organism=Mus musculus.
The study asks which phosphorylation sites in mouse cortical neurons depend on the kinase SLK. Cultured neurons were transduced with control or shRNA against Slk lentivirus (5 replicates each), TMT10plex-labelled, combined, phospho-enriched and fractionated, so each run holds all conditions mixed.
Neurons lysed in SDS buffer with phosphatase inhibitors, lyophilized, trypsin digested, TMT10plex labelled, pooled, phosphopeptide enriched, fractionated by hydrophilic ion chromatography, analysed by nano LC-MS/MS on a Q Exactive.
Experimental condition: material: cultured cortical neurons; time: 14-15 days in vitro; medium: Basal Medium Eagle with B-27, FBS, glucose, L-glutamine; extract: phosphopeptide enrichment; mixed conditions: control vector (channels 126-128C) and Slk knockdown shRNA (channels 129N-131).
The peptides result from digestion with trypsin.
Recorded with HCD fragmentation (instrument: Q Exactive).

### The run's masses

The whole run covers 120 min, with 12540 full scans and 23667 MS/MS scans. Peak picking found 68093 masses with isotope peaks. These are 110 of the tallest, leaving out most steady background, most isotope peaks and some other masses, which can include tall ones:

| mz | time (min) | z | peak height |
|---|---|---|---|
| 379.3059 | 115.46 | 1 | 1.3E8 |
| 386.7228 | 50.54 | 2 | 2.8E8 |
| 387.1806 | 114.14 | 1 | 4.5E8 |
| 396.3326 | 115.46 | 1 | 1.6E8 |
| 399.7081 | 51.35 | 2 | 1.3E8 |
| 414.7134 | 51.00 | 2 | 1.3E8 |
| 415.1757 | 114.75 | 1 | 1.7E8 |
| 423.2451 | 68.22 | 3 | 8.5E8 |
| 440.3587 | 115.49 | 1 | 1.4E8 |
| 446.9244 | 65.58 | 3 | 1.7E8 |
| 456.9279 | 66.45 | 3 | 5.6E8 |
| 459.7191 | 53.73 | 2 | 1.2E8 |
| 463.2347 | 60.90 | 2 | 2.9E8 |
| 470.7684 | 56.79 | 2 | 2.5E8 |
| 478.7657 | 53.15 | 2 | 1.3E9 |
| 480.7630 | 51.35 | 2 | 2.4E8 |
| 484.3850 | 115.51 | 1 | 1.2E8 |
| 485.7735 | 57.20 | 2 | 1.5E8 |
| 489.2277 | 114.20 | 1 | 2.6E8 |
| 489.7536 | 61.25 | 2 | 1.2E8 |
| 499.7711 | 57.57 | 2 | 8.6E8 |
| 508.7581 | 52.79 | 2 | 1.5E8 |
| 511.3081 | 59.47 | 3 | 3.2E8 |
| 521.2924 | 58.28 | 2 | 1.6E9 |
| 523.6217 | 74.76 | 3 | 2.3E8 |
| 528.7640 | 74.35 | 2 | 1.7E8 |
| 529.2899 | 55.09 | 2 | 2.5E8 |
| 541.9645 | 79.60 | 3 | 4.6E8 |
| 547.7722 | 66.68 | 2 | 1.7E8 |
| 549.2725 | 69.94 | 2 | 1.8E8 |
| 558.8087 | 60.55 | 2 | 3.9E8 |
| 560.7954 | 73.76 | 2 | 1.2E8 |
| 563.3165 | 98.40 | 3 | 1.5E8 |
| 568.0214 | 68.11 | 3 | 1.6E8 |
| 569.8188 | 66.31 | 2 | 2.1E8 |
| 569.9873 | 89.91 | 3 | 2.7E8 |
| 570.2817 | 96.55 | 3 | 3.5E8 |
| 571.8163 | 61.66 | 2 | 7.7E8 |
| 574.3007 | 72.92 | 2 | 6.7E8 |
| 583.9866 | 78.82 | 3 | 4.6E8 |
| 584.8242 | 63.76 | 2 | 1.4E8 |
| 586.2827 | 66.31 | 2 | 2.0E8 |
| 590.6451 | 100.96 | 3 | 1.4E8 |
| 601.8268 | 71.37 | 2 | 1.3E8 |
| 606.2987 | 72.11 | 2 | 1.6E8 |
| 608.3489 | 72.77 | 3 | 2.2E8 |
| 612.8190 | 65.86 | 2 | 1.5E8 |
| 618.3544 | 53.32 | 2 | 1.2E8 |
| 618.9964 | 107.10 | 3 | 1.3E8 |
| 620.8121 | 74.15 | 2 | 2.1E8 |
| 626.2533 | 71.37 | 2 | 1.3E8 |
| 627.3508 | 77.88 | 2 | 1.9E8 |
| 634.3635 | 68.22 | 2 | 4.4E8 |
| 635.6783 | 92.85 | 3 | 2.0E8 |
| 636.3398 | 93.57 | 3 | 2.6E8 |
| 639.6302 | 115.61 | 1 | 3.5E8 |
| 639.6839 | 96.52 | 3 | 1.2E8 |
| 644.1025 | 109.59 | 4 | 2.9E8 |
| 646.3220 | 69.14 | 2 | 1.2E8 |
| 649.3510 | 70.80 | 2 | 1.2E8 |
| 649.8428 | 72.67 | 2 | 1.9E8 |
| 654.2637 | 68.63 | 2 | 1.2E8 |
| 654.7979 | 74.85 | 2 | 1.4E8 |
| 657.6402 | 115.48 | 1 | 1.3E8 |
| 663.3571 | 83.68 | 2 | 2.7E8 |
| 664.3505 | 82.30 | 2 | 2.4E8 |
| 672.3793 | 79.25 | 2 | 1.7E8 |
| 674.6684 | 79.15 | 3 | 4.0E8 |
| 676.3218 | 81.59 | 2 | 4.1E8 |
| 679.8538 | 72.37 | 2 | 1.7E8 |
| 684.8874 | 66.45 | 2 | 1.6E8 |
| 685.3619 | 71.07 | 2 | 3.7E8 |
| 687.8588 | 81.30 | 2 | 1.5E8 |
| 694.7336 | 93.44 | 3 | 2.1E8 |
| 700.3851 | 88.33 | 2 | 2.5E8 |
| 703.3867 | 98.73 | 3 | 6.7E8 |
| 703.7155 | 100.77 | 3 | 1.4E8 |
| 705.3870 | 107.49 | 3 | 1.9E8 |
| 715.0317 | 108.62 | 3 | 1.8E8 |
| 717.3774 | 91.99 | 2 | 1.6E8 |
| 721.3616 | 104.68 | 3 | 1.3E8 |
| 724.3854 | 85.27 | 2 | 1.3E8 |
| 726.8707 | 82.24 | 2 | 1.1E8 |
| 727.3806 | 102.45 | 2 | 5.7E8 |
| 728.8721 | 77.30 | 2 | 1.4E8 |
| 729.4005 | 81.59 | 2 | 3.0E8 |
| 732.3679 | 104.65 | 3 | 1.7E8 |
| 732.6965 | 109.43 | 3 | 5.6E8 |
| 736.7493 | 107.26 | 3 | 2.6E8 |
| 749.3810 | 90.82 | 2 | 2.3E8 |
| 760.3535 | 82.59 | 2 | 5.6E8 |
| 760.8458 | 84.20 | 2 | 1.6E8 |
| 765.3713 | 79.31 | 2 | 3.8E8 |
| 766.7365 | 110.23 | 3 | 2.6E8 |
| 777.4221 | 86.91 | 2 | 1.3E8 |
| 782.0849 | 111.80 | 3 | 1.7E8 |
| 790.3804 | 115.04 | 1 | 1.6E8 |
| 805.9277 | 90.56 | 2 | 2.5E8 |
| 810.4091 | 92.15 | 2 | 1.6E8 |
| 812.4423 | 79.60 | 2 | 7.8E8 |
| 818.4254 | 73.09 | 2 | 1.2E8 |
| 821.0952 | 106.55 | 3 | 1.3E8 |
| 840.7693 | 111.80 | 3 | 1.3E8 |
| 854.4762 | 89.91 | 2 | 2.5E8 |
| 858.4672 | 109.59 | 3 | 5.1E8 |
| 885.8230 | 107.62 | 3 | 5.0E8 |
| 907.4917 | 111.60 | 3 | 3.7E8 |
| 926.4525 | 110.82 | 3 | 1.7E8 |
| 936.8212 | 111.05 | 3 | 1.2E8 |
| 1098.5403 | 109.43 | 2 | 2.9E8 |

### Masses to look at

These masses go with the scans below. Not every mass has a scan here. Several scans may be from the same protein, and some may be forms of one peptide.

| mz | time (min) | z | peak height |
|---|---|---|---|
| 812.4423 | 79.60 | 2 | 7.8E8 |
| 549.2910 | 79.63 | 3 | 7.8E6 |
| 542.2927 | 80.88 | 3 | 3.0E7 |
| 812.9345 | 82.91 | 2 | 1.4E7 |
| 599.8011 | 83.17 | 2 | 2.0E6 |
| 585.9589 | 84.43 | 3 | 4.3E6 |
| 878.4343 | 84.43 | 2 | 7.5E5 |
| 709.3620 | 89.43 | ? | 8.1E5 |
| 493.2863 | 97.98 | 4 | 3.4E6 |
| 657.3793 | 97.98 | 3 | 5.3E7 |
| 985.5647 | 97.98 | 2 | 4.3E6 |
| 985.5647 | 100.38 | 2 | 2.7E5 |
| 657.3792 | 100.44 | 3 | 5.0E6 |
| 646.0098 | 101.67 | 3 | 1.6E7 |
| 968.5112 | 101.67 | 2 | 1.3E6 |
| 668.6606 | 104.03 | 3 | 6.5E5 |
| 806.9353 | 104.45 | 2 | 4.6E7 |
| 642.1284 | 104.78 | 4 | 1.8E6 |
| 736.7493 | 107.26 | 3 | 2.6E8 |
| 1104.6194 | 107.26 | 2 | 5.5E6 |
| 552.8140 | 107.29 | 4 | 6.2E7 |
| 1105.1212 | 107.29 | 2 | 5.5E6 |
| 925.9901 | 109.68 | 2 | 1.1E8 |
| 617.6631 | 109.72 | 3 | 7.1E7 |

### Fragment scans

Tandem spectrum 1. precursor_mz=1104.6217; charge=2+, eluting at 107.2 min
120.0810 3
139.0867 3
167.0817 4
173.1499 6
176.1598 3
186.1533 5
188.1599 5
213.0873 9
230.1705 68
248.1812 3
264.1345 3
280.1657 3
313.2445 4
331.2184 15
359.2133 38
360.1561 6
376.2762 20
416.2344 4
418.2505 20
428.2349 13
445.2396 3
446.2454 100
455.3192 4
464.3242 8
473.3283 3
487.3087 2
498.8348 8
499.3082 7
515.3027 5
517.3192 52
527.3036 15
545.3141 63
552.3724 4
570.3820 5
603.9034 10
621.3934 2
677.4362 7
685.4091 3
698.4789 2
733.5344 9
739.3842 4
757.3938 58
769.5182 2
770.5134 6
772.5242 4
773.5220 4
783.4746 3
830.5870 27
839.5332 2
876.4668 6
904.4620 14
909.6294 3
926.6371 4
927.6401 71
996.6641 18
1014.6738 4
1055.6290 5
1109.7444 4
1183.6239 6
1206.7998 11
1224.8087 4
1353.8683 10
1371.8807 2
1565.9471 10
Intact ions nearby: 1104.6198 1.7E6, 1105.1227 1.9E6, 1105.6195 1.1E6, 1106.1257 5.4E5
Fragment assignments: 120.0810 = Imm-F; 213.0873 = internal PD; 230.1705 = cleaved tag; 331.2184 = a1; 359.2133 = b1; 360.1561 = internal PDF; 376.2762 = y1; 418.2505 = a2; 428.2349 = b2-H2O; 446.2454 = b2; 455.3192 = internal PK(+229.16); 517.3192 = a3; 527.3036 = b3-H2O; 545.3141 = b3; 552.3724 = internal PPK(+229.16); 603.9034 = y7-H3PO4++; 677.4362 = y8-H3PO4++; 733.5344 = y2; 739.3842 = b5-H2O; 757.3938 = b5; 783.4746 = y10-H3PO4++; 830.5870 = y3; 876.4668 = a6; 904.4620 = b6; 909.6294 = y4-H2O; 927.6401 = y4; 996.6641 = y5-H3PO4; 1055.6290 = prec-H3PO4++; 1109.7444 = y6-H3PO4; 1183.6239 = b9-H3PO4; 1206.7998 = y7-H3PO4; 1353.8683 = y8-H3PO4; 1565.9471 = y10-H3PO4
Peptide candidates:
* (+229.16)-ESVPDFPLS(+79.97)PPK(+229.16)K(+229.16) 0.99

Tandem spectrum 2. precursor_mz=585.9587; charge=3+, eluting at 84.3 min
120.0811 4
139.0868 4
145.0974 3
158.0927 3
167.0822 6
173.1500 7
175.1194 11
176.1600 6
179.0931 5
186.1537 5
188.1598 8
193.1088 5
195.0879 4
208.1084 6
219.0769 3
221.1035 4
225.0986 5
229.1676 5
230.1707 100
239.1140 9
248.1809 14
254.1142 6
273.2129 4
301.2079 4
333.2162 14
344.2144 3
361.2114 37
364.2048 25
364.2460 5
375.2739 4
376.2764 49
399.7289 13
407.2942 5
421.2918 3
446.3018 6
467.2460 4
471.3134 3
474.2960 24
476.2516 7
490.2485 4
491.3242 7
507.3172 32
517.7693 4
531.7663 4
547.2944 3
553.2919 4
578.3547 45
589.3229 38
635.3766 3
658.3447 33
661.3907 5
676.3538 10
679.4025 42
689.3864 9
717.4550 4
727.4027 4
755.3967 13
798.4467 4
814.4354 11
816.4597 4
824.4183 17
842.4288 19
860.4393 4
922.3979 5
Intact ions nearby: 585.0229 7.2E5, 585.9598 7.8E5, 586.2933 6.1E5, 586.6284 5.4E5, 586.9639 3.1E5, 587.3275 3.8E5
Fragment assignments: 221.1035 = internal HT-H2O; 225.0986 = internal SH; 230.1707 = cleaved tag; 239.1140 = internal HT; 333.2162 = a1; 361.2114 = b1; 376.2764 = y1; 399.7289 = y5-H2O++; 446.3018 = a2; 474.2960 = b2; 490.2485 = b7-H3PO4++; 507.3172 = y2; 578.3547 = y3; 589.3229 = b3; 658.3447 = b4-H3PO4; 661.3907 = y4-H2O; 679.4025 = y4; 755.3967 = b5-H3PO4; 798.4467 = y5-H2O; 816.4597 = y5; 842.4288 = b6-H3PO4; 922.3979 = b6-H2O
Peptide candidates:
* (+229.16)-MLDS(+79.97)PSHTAMK(+229.16) 0.55
* (+229.16)-MLDSPS(+79.97)HTAMK(+229.16) 0.45

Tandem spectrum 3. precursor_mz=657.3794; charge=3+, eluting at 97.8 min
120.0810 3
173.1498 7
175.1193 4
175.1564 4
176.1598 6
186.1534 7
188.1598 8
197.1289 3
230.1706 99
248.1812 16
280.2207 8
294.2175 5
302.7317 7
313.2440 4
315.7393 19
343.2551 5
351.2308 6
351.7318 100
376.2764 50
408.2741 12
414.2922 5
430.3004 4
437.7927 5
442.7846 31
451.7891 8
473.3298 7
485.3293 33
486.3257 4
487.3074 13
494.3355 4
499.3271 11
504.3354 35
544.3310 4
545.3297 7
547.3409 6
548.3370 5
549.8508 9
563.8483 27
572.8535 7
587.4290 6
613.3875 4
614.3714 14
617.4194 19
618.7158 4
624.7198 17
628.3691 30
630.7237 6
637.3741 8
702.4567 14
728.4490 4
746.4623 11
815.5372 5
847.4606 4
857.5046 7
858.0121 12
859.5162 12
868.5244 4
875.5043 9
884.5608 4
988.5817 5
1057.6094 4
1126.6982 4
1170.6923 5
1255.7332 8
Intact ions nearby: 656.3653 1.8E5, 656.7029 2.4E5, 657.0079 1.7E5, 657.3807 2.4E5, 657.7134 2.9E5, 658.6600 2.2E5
Fragment assignments: 230.1706 = cleaved tag; 294.2175 = b1++; 351.7318 = b2++; 376.2764 = y1; 408.2741 = b3++; 442.7846 = b4-H3PO4++; 486.3257 = y2-H2O; 487.3074 = y2-NH3; 499.3271 = b5-H3PO4++; 504.3354 = y2; 563.8483 = b6-H3PO4++; 587.4290 = b1; 617.4194 = y3; 624.7198 = prec-H3PO4+++; 628.3691 = b7-H3PO4++; 702.4567 = b2; 728.4490 = y4-H2O; 746.4623 = y4; 815.5372 = b3; 875.5043 = y5; 884.5608 = b4-H3PO4; 988.5817 = y6; 1057.6094 = y7-H3PO4; 1126.6982 = b6-H3PO4; 1170.6923 = y8-H3PO4; 1255.7332 = b7-H3PO4
Peptide candidates:
* (+229.16)-K(+229.16)DLS(+79.97)LEEIQK(+229.16) 0.99

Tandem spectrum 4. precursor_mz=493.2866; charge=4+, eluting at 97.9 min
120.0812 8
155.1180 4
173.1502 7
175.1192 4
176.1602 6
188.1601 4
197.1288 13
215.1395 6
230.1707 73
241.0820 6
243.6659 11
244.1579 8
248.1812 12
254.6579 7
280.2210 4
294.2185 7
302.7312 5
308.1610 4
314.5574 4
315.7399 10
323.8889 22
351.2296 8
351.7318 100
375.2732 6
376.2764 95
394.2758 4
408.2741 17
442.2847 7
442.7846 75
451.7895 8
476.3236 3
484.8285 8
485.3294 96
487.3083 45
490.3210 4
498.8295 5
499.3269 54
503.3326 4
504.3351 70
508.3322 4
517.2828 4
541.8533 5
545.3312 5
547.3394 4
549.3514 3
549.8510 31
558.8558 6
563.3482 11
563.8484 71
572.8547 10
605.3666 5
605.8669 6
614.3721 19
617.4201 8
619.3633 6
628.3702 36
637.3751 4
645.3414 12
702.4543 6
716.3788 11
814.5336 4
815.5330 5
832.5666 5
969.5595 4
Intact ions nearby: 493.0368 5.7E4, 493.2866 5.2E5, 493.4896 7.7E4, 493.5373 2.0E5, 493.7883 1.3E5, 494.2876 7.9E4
The same neutral mass as scan 3, in a different charge state and at about the same time. Shared peaks include that scan's b1++, b2, b2++, b3, b3++, y1, y2 and y3.
Fragment assignments: 230.1707 = cleaved tag; 244.1579 = y2-NH3++; 294.2185 = b1++; 351.7318 = b2++; 376.2764 = y1; 408.2741 = b3++; 442.7846 = b4-H3PO4++; 487.3083 = y2-NH3; 499.3269 = b5-H3PO4++; 504.3351 = y2; 563.8484 = b6-H3PO4++; 617.4201 = y3; 628.3702 = b7-H3PO4++; 702.4543 = b2; 815.5330 = b3
Peptide candidates:
* (+229.16)-K(+229.16)DLS(+79.97)LEEIQK(+229.16) 0.99

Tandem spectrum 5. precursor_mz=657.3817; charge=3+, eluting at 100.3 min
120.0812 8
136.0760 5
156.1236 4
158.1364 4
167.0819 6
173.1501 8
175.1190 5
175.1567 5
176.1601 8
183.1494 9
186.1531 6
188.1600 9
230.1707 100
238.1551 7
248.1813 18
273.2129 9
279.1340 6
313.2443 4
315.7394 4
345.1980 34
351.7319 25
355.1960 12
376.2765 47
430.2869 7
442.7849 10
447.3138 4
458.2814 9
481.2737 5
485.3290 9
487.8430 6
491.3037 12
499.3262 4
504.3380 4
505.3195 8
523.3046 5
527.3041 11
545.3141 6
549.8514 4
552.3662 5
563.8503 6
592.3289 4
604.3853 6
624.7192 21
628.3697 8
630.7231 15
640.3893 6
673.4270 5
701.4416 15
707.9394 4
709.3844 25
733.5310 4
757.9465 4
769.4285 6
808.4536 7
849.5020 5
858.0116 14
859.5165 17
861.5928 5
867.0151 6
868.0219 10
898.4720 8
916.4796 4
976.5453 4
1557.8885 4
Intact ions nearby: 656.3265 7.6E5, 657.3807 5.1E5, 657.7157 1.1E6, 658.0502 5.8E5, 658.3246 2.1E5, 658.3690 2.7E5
Fragment assignments: 230.1707 = cleaved tag; 345.1980 = b1; 376.2765 = y1; 430.2869 = a2; 458.2814 = b2; 487.8430 = y4++; 527.3041 = b3-H3PO4; 552.3662 = y5++; 624.7192 = prec-H3PO4+++; 640.3893 = b4-H3PO4; 673.4270 = y7++; 707.9394 = y8-H3PO4++; 733.5310 = y2; 769.4285 = b5-H3PO4; 861.5928 = y3; 898.4720 = b6-H3PO4
Peptide candidates:
* (+229.16)-DLS(+79.97)LEEIQK(+229.16)K(+229.16) 0.99

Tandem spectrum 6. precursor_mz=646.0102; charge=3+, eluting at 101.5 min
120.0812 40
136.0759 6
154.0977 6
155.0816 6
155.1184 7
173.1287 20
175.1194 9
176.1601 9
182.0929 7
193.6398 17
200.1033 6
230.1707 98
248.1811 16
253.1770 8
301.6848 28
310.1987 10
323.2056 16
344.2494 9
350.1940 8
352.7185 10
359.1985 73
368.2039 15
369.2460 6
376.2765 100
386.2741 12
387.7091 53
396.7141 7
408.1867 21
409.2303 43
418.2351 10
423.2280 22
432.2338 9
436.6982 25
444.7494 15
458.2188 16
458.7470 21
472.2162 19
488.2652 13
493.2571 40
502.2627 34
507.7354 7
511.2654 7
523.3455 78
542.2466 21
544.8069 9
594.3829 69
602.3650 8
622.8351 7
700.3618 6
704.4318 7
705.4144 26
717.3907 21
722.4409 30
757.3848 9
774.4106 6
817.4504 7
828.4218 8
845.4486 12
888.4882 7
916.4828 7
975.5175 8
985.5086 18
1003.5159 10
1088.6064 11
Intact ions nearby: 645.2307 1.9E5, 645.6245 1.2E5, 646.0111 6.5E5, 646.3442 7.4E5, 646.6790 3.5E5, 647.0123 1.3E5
Fragment assignments: 120.0812 = Imm-F; 193.6398 = b1++; 200.1033 = internal QA; 230.1707 = cleaved tag; 301.6848 = b3-H3PO4++; 359.1985 = b4-H3PO4++; 376.2765 = y1; 386.2741 = b1; 387.7091 = b5-H3PO4++; 408.1867 = b4++; 423.2280 = b6-H3PO4++; 436.6982 = b5++; 458.7470 = b7-H3PO4++; 472.2162 = b6++; 502.2627 = b8-H3PO4++; 507.7354 = b7++; 523.3455 = y2; 542.2466 = b8-H2O++; 594.3829 = y3; 602.3650 = b3-H3PO4; 622.8351 = b10-H3PO4++; 704.4318 = y4-H2O; 705.4144 = y4-NH3; 717.3907 = b4-H3PO4; 722.4409 = y4; 774.4106 = b5-H3PO4; 845.4486 = b6-H3PO4; 916.4828 = b7-H3PO4; 1003.5159 = b8-H3PO4
Peptide candidates:
* (+229.16)-RFS(+79.97)DGAASIQAFK(+229.16) 0.99

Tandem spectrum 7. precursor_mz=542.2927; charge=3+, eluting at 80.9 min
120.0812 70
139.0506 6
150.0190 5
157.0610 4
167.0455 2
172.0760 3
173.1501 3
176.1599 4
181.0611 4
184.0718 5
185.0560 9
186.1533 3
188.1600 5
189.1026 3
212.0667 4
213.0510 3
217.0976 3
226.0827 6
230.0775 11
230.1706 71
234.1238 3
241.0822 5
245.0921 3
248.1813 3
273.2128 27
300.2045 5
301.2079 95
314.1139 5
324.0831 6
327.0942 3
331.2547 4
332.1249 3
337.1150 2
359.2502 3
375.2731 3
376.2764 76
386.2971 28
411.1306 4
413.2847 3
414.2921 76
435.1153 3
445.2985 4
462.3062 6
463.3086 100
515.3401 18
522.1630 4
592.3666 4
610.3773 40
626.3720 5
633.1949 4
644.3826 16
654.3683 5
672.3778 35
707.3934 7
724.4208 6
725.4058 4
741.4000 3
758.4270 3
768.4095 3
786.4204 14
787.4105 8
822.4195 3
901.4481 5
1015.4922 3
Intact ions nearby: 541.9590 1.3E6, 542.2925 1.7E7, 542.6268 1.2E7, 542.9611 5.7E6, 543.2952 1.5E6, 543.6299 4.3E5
Fragment assignments: 120.0812 = Imm-F; 230.0775 = internal NN(+0.98); 230.1706 = cleaved tag; 273.2128 = a1; 301.2079 = b1; 359.2502 = y1-NH3; 376.2764 = y1; 386.2971 = a2; 414.2921 = b2; 445.2985 = y2-H2O; 463.3086 = y2; 515.3401 = a3; 592.3666 = y3-H2O; 610.3773 = y3; 644.3826 = a4; 654.3683 = b4-H2O; 672.3778 = b4; 707.3934 = y4-NH3; 724.4208 = y4; 758.4270 = a5; 768.4095 = b5-H2O; 786.4204 = b5; 822.4195 = y5-NH3; 901.4481 = b6; 1015.4922 = b7
Peptide candidates:
* (+229.16)-AIEENN(+0.98)NFSK(+229.16) 0.70
* (+229.16)-ALEENN(+0.98)NFSK(+229.16) 0.20
* (+229.16)-AIEENNN(+0.98)FSK(+229.16) 0.05

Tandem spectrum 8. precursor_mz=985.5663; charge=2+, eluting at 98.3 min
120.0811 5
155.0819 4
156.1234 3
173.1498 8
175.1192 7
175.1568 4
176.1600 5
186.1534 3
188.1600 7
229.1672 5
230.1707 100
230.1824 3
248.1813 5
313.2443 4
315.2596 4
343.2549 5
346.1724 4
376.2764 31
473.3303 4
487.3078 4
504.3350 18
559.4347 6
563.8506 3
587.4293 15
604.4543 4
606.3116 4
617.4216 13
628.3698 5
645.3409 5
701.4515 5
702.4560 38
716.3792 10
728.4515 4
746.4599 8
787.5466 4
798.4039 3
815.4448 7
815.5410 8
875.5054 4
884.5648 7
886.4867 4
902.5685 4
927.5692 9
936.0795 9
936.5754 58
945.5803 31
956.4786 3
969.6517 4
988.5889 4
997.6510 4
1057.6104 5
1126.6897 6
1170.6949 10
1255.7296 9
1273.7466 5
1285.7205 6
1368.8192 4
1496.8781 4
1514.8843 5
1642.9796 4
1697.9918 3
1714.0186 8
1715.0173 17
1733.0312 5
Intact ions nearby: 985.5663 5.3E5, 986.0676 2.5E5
Same neutral mass as scan 4, at another charge and at about the same time. Shared peaks include that scan's b2, b3, y1, y2 and y3.
Fragment assignments: 230.1707 = cleaved tag; 376.2764 = y1; 487.3078 = y2-NH3; 504.3350 = y2; 559.4347 = a1; 563.8506 = b6-H3PO4++; 587.4293 = b1; 617.4216 = y3; 628.3698 = b7-H3PO4++; 702.4560 = b2; 728.4515 = y4-H2O; 746.4599 = y4; 787.5466 = a3; 815.5410 = b3; 875.5054 = y5; 884.5648 = b4-H3PO4; 936.5754 = prec-H3PO4++; 988.5889 = y6; 997.6510 = b5-H3PO4; 1057.6104 = y7-H3PO4; 1126.6897 = b6-H3PO4; 1170.6949 = y8-H3PO4; 1255.7296 = b7-H3PO4; 1285.7205 = y9-H3PO4; 1368.8192 = b8-H3PO4; 1496.8781 = b9-H3PO4
Peptide candidates:
* (+229.16)-K(+229.16)DLS(+79.97)LEEIQK(+229.16) 0.99

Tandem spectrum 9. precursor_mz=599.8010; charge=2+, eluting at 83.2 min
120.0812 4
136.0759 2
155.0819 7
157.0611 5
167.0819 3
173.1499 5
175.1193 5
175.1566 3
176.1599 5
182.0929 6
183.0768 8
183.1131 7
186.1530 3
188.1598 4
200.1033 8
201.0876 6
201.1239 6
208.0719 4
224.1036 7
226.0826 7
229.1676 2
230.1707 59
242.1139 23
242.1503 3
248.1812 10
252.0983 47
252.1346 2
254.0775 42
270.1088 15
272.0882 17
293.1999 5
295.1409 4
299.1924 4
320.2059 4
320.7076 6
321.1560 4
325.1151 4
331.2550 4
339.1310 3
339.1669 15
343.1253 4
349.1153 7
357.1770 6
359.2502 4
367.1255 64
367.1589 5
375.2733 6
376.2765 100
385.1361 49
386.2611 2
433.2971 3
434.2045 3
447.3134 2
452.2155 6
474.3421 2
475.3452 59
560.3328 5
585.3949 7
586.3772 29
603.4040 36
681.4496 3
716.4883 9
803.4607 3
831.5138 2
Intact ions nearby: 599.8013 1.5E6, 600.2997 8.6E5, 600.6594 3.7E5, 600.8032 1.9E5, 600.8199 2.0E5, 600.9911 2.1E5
Fragment assignments: 183.0768 = b2-H2O; 201.0876 = b2; 230.1707 = cleaved tag; 242.1503 = internal IQ; 270.1088 = b3-H3PO4; 357.1770 = internal DIQ; 359.2502 = y1-NH3; 376.2765 = y1; 385.1361 = b4-H3PO4; 475.3452 = y2; 585.3949 = y3-H2O; 586.3772 = y3-NH3; 603.4040 = y3; 716.4883 = y4; 831.5138 = y5
Peptide candidates:
* (+42.01)-ASS(+79.97)DIQVK(+229.16) 0.90
* (+42.01)-AS(+79.97)SDIQVK(+229.16) 0.05

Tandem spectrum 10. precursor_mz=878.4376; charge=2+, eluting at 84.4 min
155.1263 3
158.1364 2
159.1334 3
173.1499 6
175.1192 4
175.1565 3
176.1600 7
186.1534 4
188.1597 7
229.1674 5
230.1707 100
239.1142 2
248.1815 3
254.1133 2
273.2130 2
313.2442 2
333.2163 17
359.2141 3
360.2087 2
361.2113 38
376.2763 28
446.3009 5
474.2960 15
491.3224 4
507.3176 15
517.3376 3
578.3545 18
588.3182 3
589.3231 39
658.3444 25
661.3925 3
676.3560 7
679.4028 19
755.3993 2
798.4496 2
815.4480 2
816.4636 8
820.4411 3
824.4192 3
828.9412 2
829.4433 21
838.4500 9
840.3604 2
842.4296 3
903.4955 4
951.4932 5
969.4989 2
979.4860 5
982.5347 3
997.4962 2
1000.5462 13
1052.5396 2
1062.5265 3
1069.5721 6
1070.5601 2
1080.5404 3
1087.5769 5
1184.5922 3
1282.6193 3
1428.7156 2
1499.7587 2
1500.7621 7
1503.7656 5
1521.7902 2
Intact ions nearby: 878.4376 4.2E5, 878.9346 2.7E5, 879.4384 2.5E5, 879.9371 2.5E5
Fragment assignments: 230.1707 = cleaved tag; 239.1142 = internal HT; 333.2163 = a1; 361.2113 = b1; 376.2763 = y1; 446.3009 = a2; 474.2960 = b2; 507.3176 = y2; 578.3545 = y3; 589.3231 = b3; 658.3444 = b4-H3PO4; 661.3925 = y4-H2O; 679.4028 = y4; 755.3993 = b5-H3PO4; 798.4496 = y5-H2O; 816.4636 = y5; 829.4433 = prec-H3PO4++; 842.4296 = b6-H3PO4; 903.4955 = y6; 979.4860 = b7-H3PO4; 982.5347 = y7-H2O; 1000.5462 = y7; 1069.5721 = y8-H3PO4; 1080.5404 = b8-H3PO4; 1184.5922 = y9-H3PO4; 1282.6193 = b10-H3PO4
Peptide candidates:
* (+229.16)-MLDS(+79.97)PSHTAMK(+229.16) 0.99

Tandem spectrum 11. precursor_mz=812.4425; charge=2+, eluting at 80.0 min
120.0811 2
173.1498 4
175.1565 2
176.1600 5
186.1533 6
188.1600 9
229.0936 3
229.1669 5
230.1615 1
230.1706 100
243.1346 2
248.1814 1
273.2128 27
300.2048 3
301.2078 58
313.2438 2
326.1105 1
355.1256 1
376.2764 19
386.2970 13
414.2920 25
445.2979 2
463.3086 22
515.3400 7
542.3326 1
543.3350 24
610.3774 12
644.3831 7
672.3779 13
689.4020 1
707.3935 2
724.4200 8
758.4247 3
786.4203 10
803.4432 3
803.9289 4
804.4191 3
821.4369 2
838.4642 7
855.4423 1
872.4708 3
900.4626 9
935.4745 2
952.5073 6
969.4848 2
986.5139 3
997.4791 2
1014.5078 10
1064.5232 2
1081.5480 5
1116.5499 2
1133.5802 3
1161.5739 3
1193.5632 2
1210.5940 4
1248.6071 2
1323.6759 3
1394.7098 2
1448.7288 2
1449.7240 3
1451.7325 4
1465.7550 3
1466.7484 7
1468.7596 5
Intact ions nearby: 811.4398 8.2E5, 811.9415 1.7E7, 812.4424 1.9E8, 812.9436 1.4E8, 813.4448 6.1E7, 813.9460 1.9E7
Fragment assignments: 120.0811 = Imm-F; 229.0936 = internal NN; 230.1706 = cleaved tag; 243.1346 = internal IE; 273.2128 = a1; 301.2078 = b1; 376.2764 = y1; 386.2970 = a2; 414.2920 = b2; 445.2979 = y2-H2O; 463.3086 = y2; 515.3400 = a3; 543.3350 = b3; 610.3774 = y3; 644.3831 = a4; 672.3779 = b4; 707.3935 = y4-NH3; 724.4200 = y4; 758.4247 = a5; 786.4203 = b5; 803.4432 = prec-H2O++; 803.9289 = prec-NH3++; 821.4369 = y5-NH3; 838.4642 = y5; 872.4708 = a6; 900.4626 = b6; 935.4745 = y6-NH3; 952.5073 = y6; 986.5139 = a7; 997.4791 = b7-NH3; 1014.5078 = b7; 1064.5232 = y7-NH3; 1081.5480 = y7; 1133.5802 = a8; 1161.5739 = b8; 1193.5632 = y8-NH3; 1210.5940 = y8; 1248.6071 = b9; 1323.6759 = y9
Peptide candidates:
* (+229.16)-AIEENNNFSK(+229.16) 0.70
* (+229.16)-ALEENNNFSK(+229.16) 0.25

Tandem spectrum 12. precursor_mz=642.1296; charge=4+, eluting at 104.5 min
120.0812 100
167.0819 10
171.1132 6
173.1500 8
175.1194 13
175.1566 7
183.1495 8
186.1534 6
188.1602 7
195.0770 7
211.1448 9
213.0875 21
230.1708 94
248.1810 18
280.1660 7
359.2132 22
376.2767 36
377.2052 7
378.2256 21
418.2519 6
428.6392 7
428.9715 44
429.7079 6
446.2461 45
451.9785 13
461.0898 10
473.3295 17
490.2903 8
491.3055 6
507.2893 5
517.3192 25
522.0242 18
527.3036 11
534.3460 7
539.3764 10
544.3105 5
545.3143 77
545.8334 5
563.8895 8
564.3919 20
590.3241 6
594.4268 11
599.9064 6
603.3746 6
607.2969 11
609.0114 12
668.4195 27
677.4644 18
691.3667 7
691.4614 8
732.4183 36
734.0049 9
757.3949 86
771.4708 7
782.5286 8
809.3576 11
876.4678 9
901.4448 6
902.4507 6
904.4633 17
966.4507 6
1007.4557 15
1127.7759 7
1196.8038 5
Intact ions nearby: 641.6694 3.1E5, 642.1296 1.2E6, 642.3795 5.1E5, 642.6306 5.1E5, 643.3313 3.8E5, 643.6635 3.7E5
Compared with scan 1, this peptide measures about 357.26 Da heavier. Shared peaks include that scan's b1, b2, b3, b5, b6 and y1.
Fragment assignments: 120.0812 = Imm-F; 183.1495 = internal PL-CO; 211.1448 = internal PL; 213.0875 = internal PD; 230.1708 = cleaved tag; 359.2132 = b1; 376.2767 = y1; 418.2519 = a2; 428.9715 = y5+++; 446.2461 = b2; 517.3192 = a3; 527.3036 = b3-H2O; 545.3143 = b3; 594.4268 = y4++; 677.4644 = y6-H3PO4++; 734.0049 = y7-H3PO4++; 757.3949 = b5; 782.5286 = y8-H3PO4++; 876.4678 = a6; 904.4633 = b6
Peptide candidates:
* (+229.16)-ESVPDFPLS(+79.97)PPK(+229.16)K(+229.16)K(+229.16) 0.99

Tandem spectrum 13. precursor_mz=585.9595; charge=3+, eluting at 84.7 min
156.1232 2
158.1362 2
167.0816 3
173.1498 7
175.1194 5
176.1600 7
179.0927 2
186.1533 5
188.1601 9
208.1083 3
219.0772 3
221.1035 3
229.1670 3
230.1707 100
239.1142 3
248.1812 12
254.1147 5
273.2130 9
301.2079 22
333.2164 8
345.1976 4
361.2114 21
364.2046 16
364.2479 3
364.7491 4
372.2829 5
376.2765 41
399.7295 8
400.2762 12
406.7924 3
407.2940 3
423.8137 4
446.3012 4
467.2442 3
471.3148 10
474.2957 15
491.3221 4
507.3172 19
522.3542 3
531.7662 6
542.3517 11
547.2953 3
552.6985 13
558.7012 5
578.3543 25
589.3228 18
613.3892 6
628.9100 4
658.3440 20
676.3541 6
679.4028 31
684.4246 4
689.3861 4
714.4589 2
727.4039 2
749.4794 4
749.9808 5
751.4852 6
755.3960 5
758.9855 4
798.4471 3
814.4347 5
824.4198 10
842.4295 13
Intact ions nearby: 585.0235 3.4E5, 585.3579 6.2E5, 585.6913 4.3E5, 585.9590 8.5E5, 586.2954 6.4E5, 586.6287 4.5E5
Same neutral mass as scan 10, in a different charge state and at about the same time. A modification may sit on another residue here, which would move the fragments between the two sites. Recurring here: scan 10's b1, b2, b3, y1, y2, y3 and y4.
Fragment assignments: 230.1707 = cleaved tag; 333.2164 = a1; 361.2114 = b1; 376.2765 = y1; 399.7295 = y5-H2O++; 446.3012 = a2; 474.2957 = b2; 507.3172 = y2; 578.3543 = y3; 589.3228 = b3; 658.3440 = b4-H2O; 676.3541 = b4; 679.4028 = y4; 755.3960 = b5-H2O; 798.4471 = y5-H2O; 842.4295 = b6-H3PO4
Peptide candidates:
* (+229.16)-MLDSPS(+79.97)HTAMK(+229.16) 0.60
* (+229.16)-MLDS(+79.97)PSHTAMK(+229.16) 0.40

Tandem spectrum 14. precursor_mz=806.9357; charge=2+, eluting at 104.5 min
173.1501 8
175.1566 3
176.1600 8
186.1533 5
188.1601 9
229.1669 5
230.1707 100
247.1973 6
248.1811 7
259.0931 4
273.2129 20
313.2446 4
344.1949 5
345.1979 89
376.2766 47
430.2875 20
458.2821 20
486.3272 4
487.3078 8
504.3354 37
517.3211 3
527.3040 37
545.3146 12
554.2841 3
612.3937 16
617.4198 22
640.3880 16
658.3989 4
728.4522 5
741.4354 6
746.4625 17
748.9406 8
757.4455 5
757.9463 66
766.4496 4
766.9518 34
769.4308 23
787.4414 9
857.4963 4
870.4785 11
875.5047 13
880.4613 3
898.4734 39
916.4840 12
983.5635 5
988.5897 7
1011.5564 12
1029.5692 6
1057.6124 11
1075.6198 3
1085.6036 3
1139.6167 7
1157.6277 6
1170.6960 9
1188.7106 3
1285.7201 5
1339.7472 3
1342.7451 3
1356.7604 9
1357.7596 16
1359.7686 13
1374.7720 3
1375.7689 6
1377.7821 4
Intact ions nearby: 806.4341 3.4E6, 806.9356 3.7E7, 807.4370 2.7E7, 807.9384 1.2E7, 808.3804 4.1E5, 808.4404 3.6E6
Compared with scan 3, the neutral mass is about 357.26 Da lighter. The peaks in common include scan 3's y1, y2, y3, y4, y5 and y6. Shifted by that mass: scan 3's b2 to 345.1979 (b1 here), b3 to 458.2821 (b2 here).
Fragment assignments: 230.1707 = cleaved tag; 259.0931 = internal EE; 345.1979 = b1; 376.2766 = y1; 430.2875 = a2; 458.2821 = b2; 486.3272 = y2-H2O; 487.3078 = y2-NH3; 504.3354 = y2; 527.3040 = b3-H3PO4; 617.4198 = y3; 640.3880 = b4-H3PO4; 728.4522 = y4-H2O; 746.4625 = y4; 757.9463 = prec-H3PO4++; 769.4308 = b5-H3PO4; 857.4963 = y5-H2O; 875.5047 = y5; 898.4734 = b6-H3PO4; 988.5897 = y6; 1011.5564 = b7-H3PO4; 1057.6124 = y7-H3PO4; 1139.6167 = b8-H3PO4; 1170.6960 = y8-H3PO4
Peptide candidates:
* (+229.16)-DLS(+79.97)LEEIQK(+229.16) 0.99

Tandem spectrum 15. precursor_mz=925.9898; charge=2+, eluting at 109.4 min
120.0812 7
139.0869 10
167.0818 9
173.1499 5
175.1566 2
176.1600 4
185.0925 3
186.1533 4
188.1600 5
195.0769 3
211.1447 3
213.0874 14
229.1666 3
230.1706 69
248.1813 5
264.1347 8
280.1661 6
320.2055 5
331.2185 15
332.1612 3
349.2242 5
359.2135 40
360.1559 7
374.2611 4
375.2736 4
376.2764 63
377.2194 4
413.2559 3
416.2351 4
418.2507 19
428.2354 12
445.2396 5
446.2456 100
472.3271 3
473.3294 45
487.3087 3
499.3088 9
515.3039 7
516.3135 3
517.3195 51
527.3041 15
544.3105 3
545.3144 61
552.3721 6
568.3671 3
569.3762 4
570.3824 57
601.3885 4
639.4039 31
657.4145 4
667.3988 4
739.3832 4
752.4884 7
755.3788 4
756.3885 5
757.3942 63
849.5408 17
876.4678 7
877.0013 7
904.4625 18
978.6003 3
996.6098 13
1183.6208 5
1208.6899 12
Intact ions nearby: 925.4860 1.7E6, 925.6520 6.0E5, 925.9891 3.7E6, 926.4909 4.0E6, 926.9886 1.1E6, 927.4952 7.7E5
Compared with scan 1, the neutral mass is about 357.26 Da lighter. Shared peaks include scan 1's b1, b2, b3, b5, b6 and y1. Shifted by that mass: scan 1's y3 to 473.3294 (y2 here), y4 to 570.3824 (y3 here).
Fragment assignments: 120.0812 = Imm-F; 185.0925 = internal PD-CO; 211.1447 = internal PL; 213.0874 = internal PD; 230.1706 = cleaved tag; 331.2185 = a1; 359.2135 = b1; 360.1559 = internal PDF; 376.2764 = y1; 418.2507 = a2; 428.2354 = b2-H2O; 446.2456 = b2; 473.3294 = y2; 517.3195 = a3; 527.3041 = b3-H2O; 545.3144 = b3; 552.3721 = y3-H2O; 570.3824 = y3; 639.4039 = y4-H3PO4; 739.3832 = b5-H2O; 752.4884 = y5-H3PO4; 757.3942 = b5; 849.5408 = y6-H3PO4; 876.4678 = a6; 877.0013 = prec-H3PO4++; 904.4625 = b6; 996.6098 = y7-H3PO4; 1183.6208 = b9-H3PO4; 1208.6899 = y9-H3PO4
Peptide candidates:
* (+229.16)-ESVPDFPLS(+79.97)PPK(+229.16) 0.99

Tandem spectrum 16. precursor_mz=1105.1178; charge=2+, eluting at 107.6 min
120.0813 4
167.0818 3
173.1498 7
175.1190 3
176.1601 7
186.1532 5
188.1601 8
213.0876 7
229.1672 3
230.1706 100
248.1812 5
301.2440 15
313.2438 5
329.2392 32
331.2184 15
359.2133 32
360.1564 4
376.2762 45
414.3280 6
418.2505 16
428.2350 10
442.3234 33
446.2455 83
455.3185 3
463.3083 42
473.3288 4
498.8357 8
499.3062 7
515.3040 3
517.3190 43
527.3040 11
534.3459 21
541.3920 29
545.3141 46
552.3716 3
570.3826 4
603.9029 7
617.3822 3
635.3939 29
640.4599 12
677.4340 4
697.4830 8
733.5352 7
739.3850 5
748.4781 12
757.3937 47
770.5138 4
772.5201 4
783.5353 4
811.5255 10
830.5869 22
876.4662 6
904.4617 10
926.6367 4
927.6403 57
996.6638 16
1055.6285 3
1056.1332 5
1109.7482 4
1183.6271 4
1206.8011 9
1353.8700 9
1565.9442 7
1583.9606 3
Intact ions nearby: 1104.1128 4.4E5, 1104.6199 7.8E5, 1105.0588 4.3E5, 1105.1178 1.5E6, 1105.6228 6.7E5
Fragment assignments: 120.0813 = Imm-F; 213.0876 = internal PD; 230.1706 = cleaved tag; 331.2184 = a1; 359.2133 = b1; 360.1564 = internal PDF; 376.2762 = y1; 418.2505 = a2; 428.2350 = b2-H2O; 446.2455 = b2; 455.3185 = internal PK(+229.16); 517.3190 = a3; 527.3040 = b3-H2O; 545.3141 = b3; 552.3716 = internal PPK(+229.16); 603.9029 = y7-H3PO4++; 677.4340 = y8-H3PO4++; 733.5352 = y2; 739.3850 = b5-H2O; 757.3937 = b5; 830.5869 = y3; 876.4662 = a6; 904.4617 = b6; 927.6403 = y4; 996.6638 = y5-H3PO4; 1055.6285 = prec-H3PO4++; 1056.1332 = prec-H3PO4++ M+1; 1109.7482 = y6-H3PO4; 1183.6271 = b9-H3PO4; 1206.8011 = y7-H3PO4; 1353.8700 = y8-H3PO4; 1565.9442 = y10-H3PO4
Peptide candidates:
* (+229.16)-ESVPDFPLS(+79.97)PPK(+229.16)K(+229.16) with an M+1 precursor 0.99

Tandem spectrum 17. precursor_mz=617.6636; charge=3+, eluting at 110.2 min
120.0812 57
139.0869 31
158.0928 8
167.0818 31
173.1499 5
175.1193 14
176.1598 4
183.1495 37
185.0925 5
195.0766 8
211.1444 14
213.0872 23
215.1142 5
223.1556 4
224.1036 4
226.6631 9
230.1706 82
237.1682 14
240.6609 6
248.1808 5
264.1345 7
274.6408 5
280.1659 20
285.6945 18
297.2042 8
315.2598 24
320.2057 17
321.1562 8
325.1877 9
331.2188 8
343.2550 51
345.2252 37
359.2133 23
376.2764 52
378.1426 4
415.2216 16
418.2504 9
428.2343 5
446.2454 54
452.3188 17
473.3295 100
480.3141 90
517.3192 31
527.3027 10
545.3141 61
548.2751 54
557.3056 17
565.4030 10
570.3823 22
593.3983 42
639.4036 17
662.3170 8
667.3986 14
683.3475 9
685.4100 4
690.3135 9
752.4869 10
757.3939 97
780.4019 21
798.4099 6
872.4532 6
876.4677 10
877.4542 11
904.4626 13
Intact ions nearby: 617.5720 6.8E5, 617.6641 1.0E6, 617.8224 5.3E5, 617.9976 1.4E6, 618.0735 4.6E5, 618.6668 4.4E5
The same neutral mass as scan 15, in a different charge state. Recurring here: that scan's b1, b2, b3, b5, b6, y1, y2 and y3.
Fragment assignments: 120.0812 = Imm-F; 183.1495 = internal PL-CO; 185.0925 = internal PD-CO; 211.1444 = internal PL; 213.0872 = internal PD; 230.1706 = cleaved tag; 237.1682 = y2++; 285.6945 = y3++; 320.2057 = y4-H3PO4++; 331.2188 = a1; 359.2133 = b1; 376.2764 = y1; 378.1426 = internal PLS(+79.97); 418.2504 = a2; 428.2343 = b2-H2O; 446.2454 = b2; 473.3295 = y2; 517.3192 = a3; 527.3027 = b3-H2O; 545.3141 = b3; 570.3823 = y3; 639.4036 = y4-H3PO4; 752.4869 = y5-H3PO4; 757.3939 = b5; 876.4677 = a6; 904.4626 = b6
Peptide candidates:
* (+229.16)-ESVPDFPLS(+79.97)PPK(+229.16) 0.99

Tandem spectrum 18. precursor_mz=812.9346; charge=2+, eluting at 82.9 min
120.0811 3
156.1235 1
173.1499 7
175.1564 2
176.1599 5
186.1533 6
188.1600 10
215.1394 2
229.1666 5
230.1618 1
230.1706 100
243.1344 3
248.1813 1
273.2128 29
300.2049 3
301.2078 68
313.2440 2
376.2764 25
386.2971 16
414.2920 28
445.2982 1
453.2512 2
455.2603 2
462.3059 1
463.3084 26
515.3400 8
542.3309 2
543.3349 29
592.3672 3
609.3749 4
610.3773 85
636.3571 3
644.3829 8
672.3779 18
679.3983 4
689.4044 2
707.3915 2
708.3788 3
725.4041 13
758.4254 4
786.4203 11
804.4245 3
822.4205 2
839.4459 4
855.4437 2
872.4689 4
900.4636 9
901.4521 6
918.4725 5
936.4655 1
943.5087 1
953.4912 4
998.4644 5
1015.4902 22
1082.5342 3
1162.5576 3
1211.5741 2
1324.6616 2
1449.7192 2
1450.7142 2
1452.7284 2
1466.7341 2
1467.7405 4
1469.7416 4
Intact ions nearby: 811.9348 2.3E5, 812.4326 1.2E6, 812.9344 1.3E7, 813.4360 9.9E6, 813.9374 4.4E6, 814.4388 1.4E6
Fragment assignments: 120.0811 = Imm-F; 215.1394 = internal IE-CO; 230.1706 = cleaved tag; 243.1344 = internal IE; 273.2128 = a1; 301.2078 = b1; 376.2764 = y1; 386.2971 = a2; 414.2920 = b2; 445.2982 = y2-H2O; 463.3084 = y2; 515.3400 = a3; 543.3349 = b3; 592.3672 = y3-H2O; 610.3773 = y3; 644.3829 = a4; 672.3779 = b4; 707.3915 = y4-H2O; 708.3788 = y4-NH3; 725.4041 = y4; 758.4254 = a5; 786.4203 = b5; 804.4245 = prec-NH3++; 822.4205 = y5-NH3; 839.4459 = y5; 872.4689 = a6; 900.4636 = b6; 936.4655 = y6-NH3; 953.4912 = y6; 998.4644 = b7-NH3; 1015.4902 = b7; 1082.5342 = y7; 1162.5576 = b8; 1211.5741 = y8; 1324.6616 = y9
Peptide candidates:
* (+229.16)-AIEENNN(+0.98)FSK(+229.16) 0.75
* (+229.16)-ALEENNN(+0.98)FSK(+229.16) 0.25

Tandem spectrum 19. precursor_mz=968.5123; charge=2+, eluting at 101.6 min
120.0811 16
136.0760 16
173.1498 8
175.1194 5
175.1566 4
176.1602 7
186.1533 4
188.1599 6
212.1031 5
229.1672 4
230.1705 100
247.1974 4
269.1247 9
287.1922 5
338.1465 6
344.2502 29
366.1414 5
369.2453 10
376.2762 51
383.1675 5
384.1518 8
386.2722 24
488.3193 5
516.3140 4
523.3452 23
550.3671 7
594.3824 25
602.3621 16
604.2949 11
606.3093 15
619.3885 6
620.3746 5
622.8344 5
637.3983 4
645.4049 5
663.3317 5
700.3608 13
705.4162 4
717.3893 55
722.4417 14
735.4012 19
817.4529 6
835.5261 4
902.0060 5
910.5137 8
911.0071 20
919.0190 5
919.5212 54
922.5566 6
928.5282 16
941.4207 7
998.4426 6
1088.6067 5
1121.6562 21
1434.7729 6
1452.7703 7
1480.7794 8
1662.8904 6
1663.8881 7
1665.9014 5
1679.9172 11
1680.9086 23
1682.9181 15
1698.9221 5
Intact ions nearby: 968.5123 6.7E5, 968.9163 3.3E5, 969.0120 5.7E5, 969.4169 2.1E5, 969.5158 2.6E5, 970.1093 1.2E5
The same neutral mass as scan 6, in a different charge state and at about the same time. The peaks in common include scan 6's b1, y1, y2, y3 and y4.
Fragment assignments: 120.0811 = Imm-F; 230.1705 = cleaved tag; 376.2762 = y1; 386.2722 = b1; 516.3140 = b2-NH3; 523.3452 = y2; 594.3824 = y3; 602.3621 = b3-H3PO4; 622.8344 = b10-H3PO4++; 705.4162 = y4-NH3; 717.3893 = b4-H3PO4; 722.4417 = y4; 835.5261 = y5; 919.5212 = prec-H3PO4++; 922.5566 = y6; 1121.6562 = y9; 1452.7703 = y12-H3PO4
Peptide candidates:
* (+229.16)-RFS(+79.97)DGAASIQAFK(+229.16) 0.85
* (+229.16)-RFSDGAAS(+79.97)IQAFK(+229.16) 0.10

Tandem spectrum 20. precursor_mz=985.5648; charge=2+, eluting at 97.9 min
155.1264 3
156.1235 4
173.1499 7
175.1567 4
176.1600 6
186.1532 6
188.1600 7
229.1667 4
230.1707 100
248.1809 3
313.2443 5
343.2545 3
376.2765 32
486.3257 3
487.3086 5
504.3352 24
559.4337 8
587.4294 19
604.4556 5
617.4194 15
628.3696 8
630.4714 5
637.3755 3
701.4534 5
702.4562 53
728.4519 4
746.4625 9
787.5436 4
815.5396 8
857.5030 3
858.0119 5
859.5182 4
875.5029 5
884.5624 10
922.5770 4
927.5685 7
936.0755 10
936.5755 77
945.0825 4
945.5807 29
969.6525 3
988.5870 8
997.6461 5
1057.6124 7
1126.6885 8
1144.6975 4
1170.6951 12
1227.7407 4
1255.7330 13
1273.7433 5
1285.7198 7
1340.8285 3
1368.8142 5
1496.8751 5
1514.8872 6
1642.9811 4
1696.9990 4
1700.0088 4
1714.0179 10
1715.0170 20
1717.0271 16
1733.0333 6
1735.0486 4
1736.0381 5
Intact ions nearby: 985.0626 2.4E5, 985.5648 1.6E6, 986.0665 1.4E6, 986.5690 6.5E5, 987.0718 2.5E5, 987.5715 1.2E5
The same neutral mass as scan 3, at another charge and at about the same time. The peaks in common include scan 3's b2, b3, y1, y2, y3, y4, y5 and y6.
Fragment assignments: 230.1707 = cleaved tag; 376.2765 = y1; 486.3257 = y2-H2O; 487.3086 = y2-NH3; 504.3352 = y2; 559.4337 = a1; 587.4294 = b1; 617.4194 = y3; 628.3696 = b7-H3PO4++; 702.4562 = b2; 728.4519 = y4-H2O; 746.4625 = y4; 787.5436 = a3; 815.5396 = b3; 875.5029 = y5; 884.5624 = b4-H3PO4; 936.5755 = prec-H3PO4++; 988.5870 = y6; 997.6461 = b5-H3PO4; 1057.6124 = y7-H3PO4; 1126.6885 = b6-H3PO4; 1170.6951 = y8-H3PO4; 1255.7330 = b7-H3PO4; 1285.7198 = y9-H3PO4; 1368.8142 = b8-H3PO4; 1496.8751 = b9-H3PO4
Peptide candidates:
* (+229.16)-K(+229.16)DLS(+79.97)LEEIQK(+229.16) 0.99

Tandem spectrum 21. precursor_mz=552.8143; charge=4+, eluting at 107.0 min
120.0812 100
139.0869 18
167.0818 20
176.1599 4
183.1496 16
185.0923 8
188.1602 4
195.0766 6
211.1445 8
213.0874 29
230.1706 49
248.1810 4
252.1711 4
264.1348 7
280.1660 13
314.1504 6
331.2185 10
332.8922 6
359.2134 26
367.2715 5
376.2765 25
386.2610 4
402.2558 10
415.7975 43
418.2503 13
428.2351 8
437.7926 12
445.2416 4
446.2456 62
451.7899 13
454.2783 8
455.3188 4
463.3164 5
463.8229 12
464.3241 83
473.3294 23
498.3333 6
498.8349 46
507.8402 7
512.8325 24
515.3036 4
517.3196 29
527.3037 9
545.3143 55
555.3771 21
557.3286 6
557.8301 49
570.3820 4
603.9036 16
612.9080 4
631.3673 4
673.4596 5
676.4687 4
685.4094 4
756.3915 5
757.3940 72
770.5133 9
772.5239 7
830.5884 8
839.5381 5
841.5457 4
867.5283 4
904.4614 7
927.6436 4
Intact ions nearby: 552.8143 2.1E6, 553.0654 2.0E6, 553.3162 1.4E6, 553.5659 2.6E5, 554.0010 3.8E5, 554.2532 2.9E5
The same neutral mass as scan 1, at another charge and at about the same time. Recurring here: scan 1's b1, b2, b3, b5, b6, y1, y3 and y4.
Fragment assignments: 120.0812 = Imm-F; 183.1496 = internal PL-CO; 185.0923 = internal PD-CO; 211.1445 = internal PL; 213.0874 = internal PD; 230.1706 = cleaved tag; 331.2185 = a1; 359.2134 = b1; 367.2715 = y2++; 376.2765 = y1; 415.7975 = y3++; 418.2503 = a2; 428.2351 = b2-H2O; 446.2456 = b2; 455.3188 = internal PK(+229.16); 464.3241 = y4++; 498.8349 = y5-H3PO4++; 517.3196 = a3; 527.3037 = b3-H2O; 545.3143 = b3; 555.3771 = y6-H3PO4++; 603.9036 = y7-H3PO4++; 757.3940 = b5; 830.5884 = y3; 904.4614 = b6; 927.6436 = y4
Peptide candidates:
* (+229.16)-ESVPDFPLS(+79.97)PPK(+229.16)K(+229.16) 0.99

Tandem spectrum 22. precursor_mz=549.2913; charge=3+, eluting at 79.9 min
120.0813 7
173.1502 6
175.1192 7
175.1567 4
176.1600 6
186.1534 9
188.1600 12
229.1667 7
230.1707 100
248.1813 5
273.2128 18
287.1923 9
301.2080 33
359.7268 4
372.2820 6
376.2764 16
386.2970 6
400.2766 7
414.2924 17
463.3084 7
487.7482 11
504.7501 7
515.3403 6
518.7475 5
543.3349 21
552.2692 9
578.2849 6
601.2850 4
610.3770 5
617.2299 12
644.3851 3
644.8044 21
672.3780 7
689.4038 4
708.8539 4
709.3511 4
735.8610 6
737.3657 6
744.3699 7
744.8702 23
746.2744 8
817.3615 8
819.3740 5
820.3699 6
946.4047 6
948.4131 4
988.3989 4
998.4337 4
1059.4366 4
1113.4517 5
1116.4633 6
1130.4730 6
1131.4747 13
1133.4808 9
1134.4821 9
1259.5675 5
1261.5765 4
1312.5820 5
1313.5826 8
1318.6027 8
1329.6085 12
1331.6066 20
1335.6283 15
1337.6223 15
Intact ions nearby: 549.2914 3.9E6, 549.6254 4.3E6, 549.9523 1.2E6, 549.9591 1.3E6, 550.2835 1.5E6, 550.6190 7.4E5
Fragment assignments: no assignments
Peptide candidates: not identified

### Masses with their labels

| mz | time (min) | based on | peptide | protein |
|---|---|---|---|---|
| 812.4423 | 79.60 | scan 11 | (+229.16)-AIEENNNFSK(+229.16) (I or L uncertain) | Stmn1 (or a close relative) |
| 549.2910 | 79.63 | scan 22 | unassigned | - |
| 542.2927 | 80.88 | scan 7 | (+229.16)-AIEENN(+0.98)NFSK(+229.16) (site uncertain) | Stmn1 (or a close relative) |
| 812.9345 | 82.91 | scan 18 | (+229.16)-AIEENNN(+0.98)FSK(+229.16) (I or L uncertain) | Stmn1 (or a close relative) |
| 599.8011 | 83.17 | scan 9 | (+42.01)-ASS(+79.97)DIQVK(+229.16) (site uncertain) | Stmn1 |
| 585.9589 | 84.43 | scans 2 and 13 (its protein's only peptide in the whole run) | (+229.16)-MLDSPS(+79.97)HTAMK(+229.16) (site uncertain) | Heatr5b (rests on one peptide) |
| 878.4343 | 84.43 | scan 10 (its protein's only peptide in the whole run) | (+229.16)-MLDS(+79.97)PSHTAMK(+229.16) | Heatr5b (rests on one peptide) |
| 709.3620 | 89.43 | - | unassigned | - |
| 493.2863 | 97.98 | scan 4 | (+229.16)-K(+229.16)DLS(+79.97)LEEIQK(+229.16) | Stmn1 (or a close relative) |
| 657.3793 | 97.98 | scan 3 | (+229.16)-K(+229.16)DLS(+79.97)LEEIQK(+229.16) | Stmn1 (or a close relative) |
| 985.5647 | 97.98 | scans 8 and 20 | (+229.16)-K(+229.16)DLS(+79.97)LEEIQK(+229.16) | Stmn1 (or a close relative) |
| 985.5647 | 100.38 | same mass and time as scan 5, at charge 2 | (+229.16)-DLS(+79.97)LEEIQK(+229.16)K(+229.16) | Stmn1 (or a close relative) |
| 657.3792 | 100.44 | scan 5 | (+229.16)-DLS(+79.97)LEEIQK(+229.16)K(+229.16) | Stmn1 (or a close relative) |
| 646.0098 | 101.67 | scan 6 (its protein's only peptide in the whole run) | (+229.16)-RFS(+79.97)DGAASIQAFK(+229.16) | Sik3 (rests on one peptide) |
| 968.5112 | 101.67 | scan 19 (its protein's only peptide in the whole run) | (+229.16)-RFS(+79.97)DGAASIQAFK(+229.16) (site uncertain) | Sik3 (rests on one peptide) |
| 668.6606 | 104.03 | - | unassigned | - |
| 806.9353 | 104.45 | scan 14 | (+229.16)-DLS(+79.97)LEEIQK(+229.16) | Stmn1 (or a close relative) |
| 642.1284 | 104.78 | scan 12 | (+229.16)-ESVPDFPLS(+79.97)PPK(+229.16)K(+229.16)K(+229.16) | Stmn1 |
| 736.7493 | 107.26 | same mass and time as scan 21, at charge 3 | (+229.16)-ESVPDFPLS(+79.97)PPK(+229.16)K(+229.16) | Stmn1 |
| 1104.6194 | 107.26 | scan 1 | (+229.16)-ESVPDFPLS(+79.97)PPK(+229.16)K(+229.16) | Stmn1 |
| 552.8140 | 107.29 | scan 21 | (+229.16)-ESVPDFPLS(+79.97)PPK(+229.16)K(+229.16) | Stmn1 |
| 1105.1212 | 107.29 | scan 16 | (+229.16)-ESVPDFPLS(+79.97)PPK(+229.16)K(+229.16) with an M+1 precursor | Stmn1 |
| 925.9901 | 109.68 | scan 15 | (+229.16)-ESVPDFPLS(+79.97)PPK(+229.16) | Stmn1 |
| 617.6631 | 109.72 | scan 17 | (+229.16)-ESVPDFPLS(+79.97)PPK(+229.16) | Stmn1 |

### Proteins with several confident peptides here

- Scans 1, 3, 4, 5, 7, 8, 9, 11, 12, 14, 15, 16, 17, 18, 20 and 21: 8 peptides of Stathmin (Stmn1, P54227). These scans cover residues 2-9, 30-53 and 86-95 of its 149 residues. 4 of the peptides could also come from a close relative.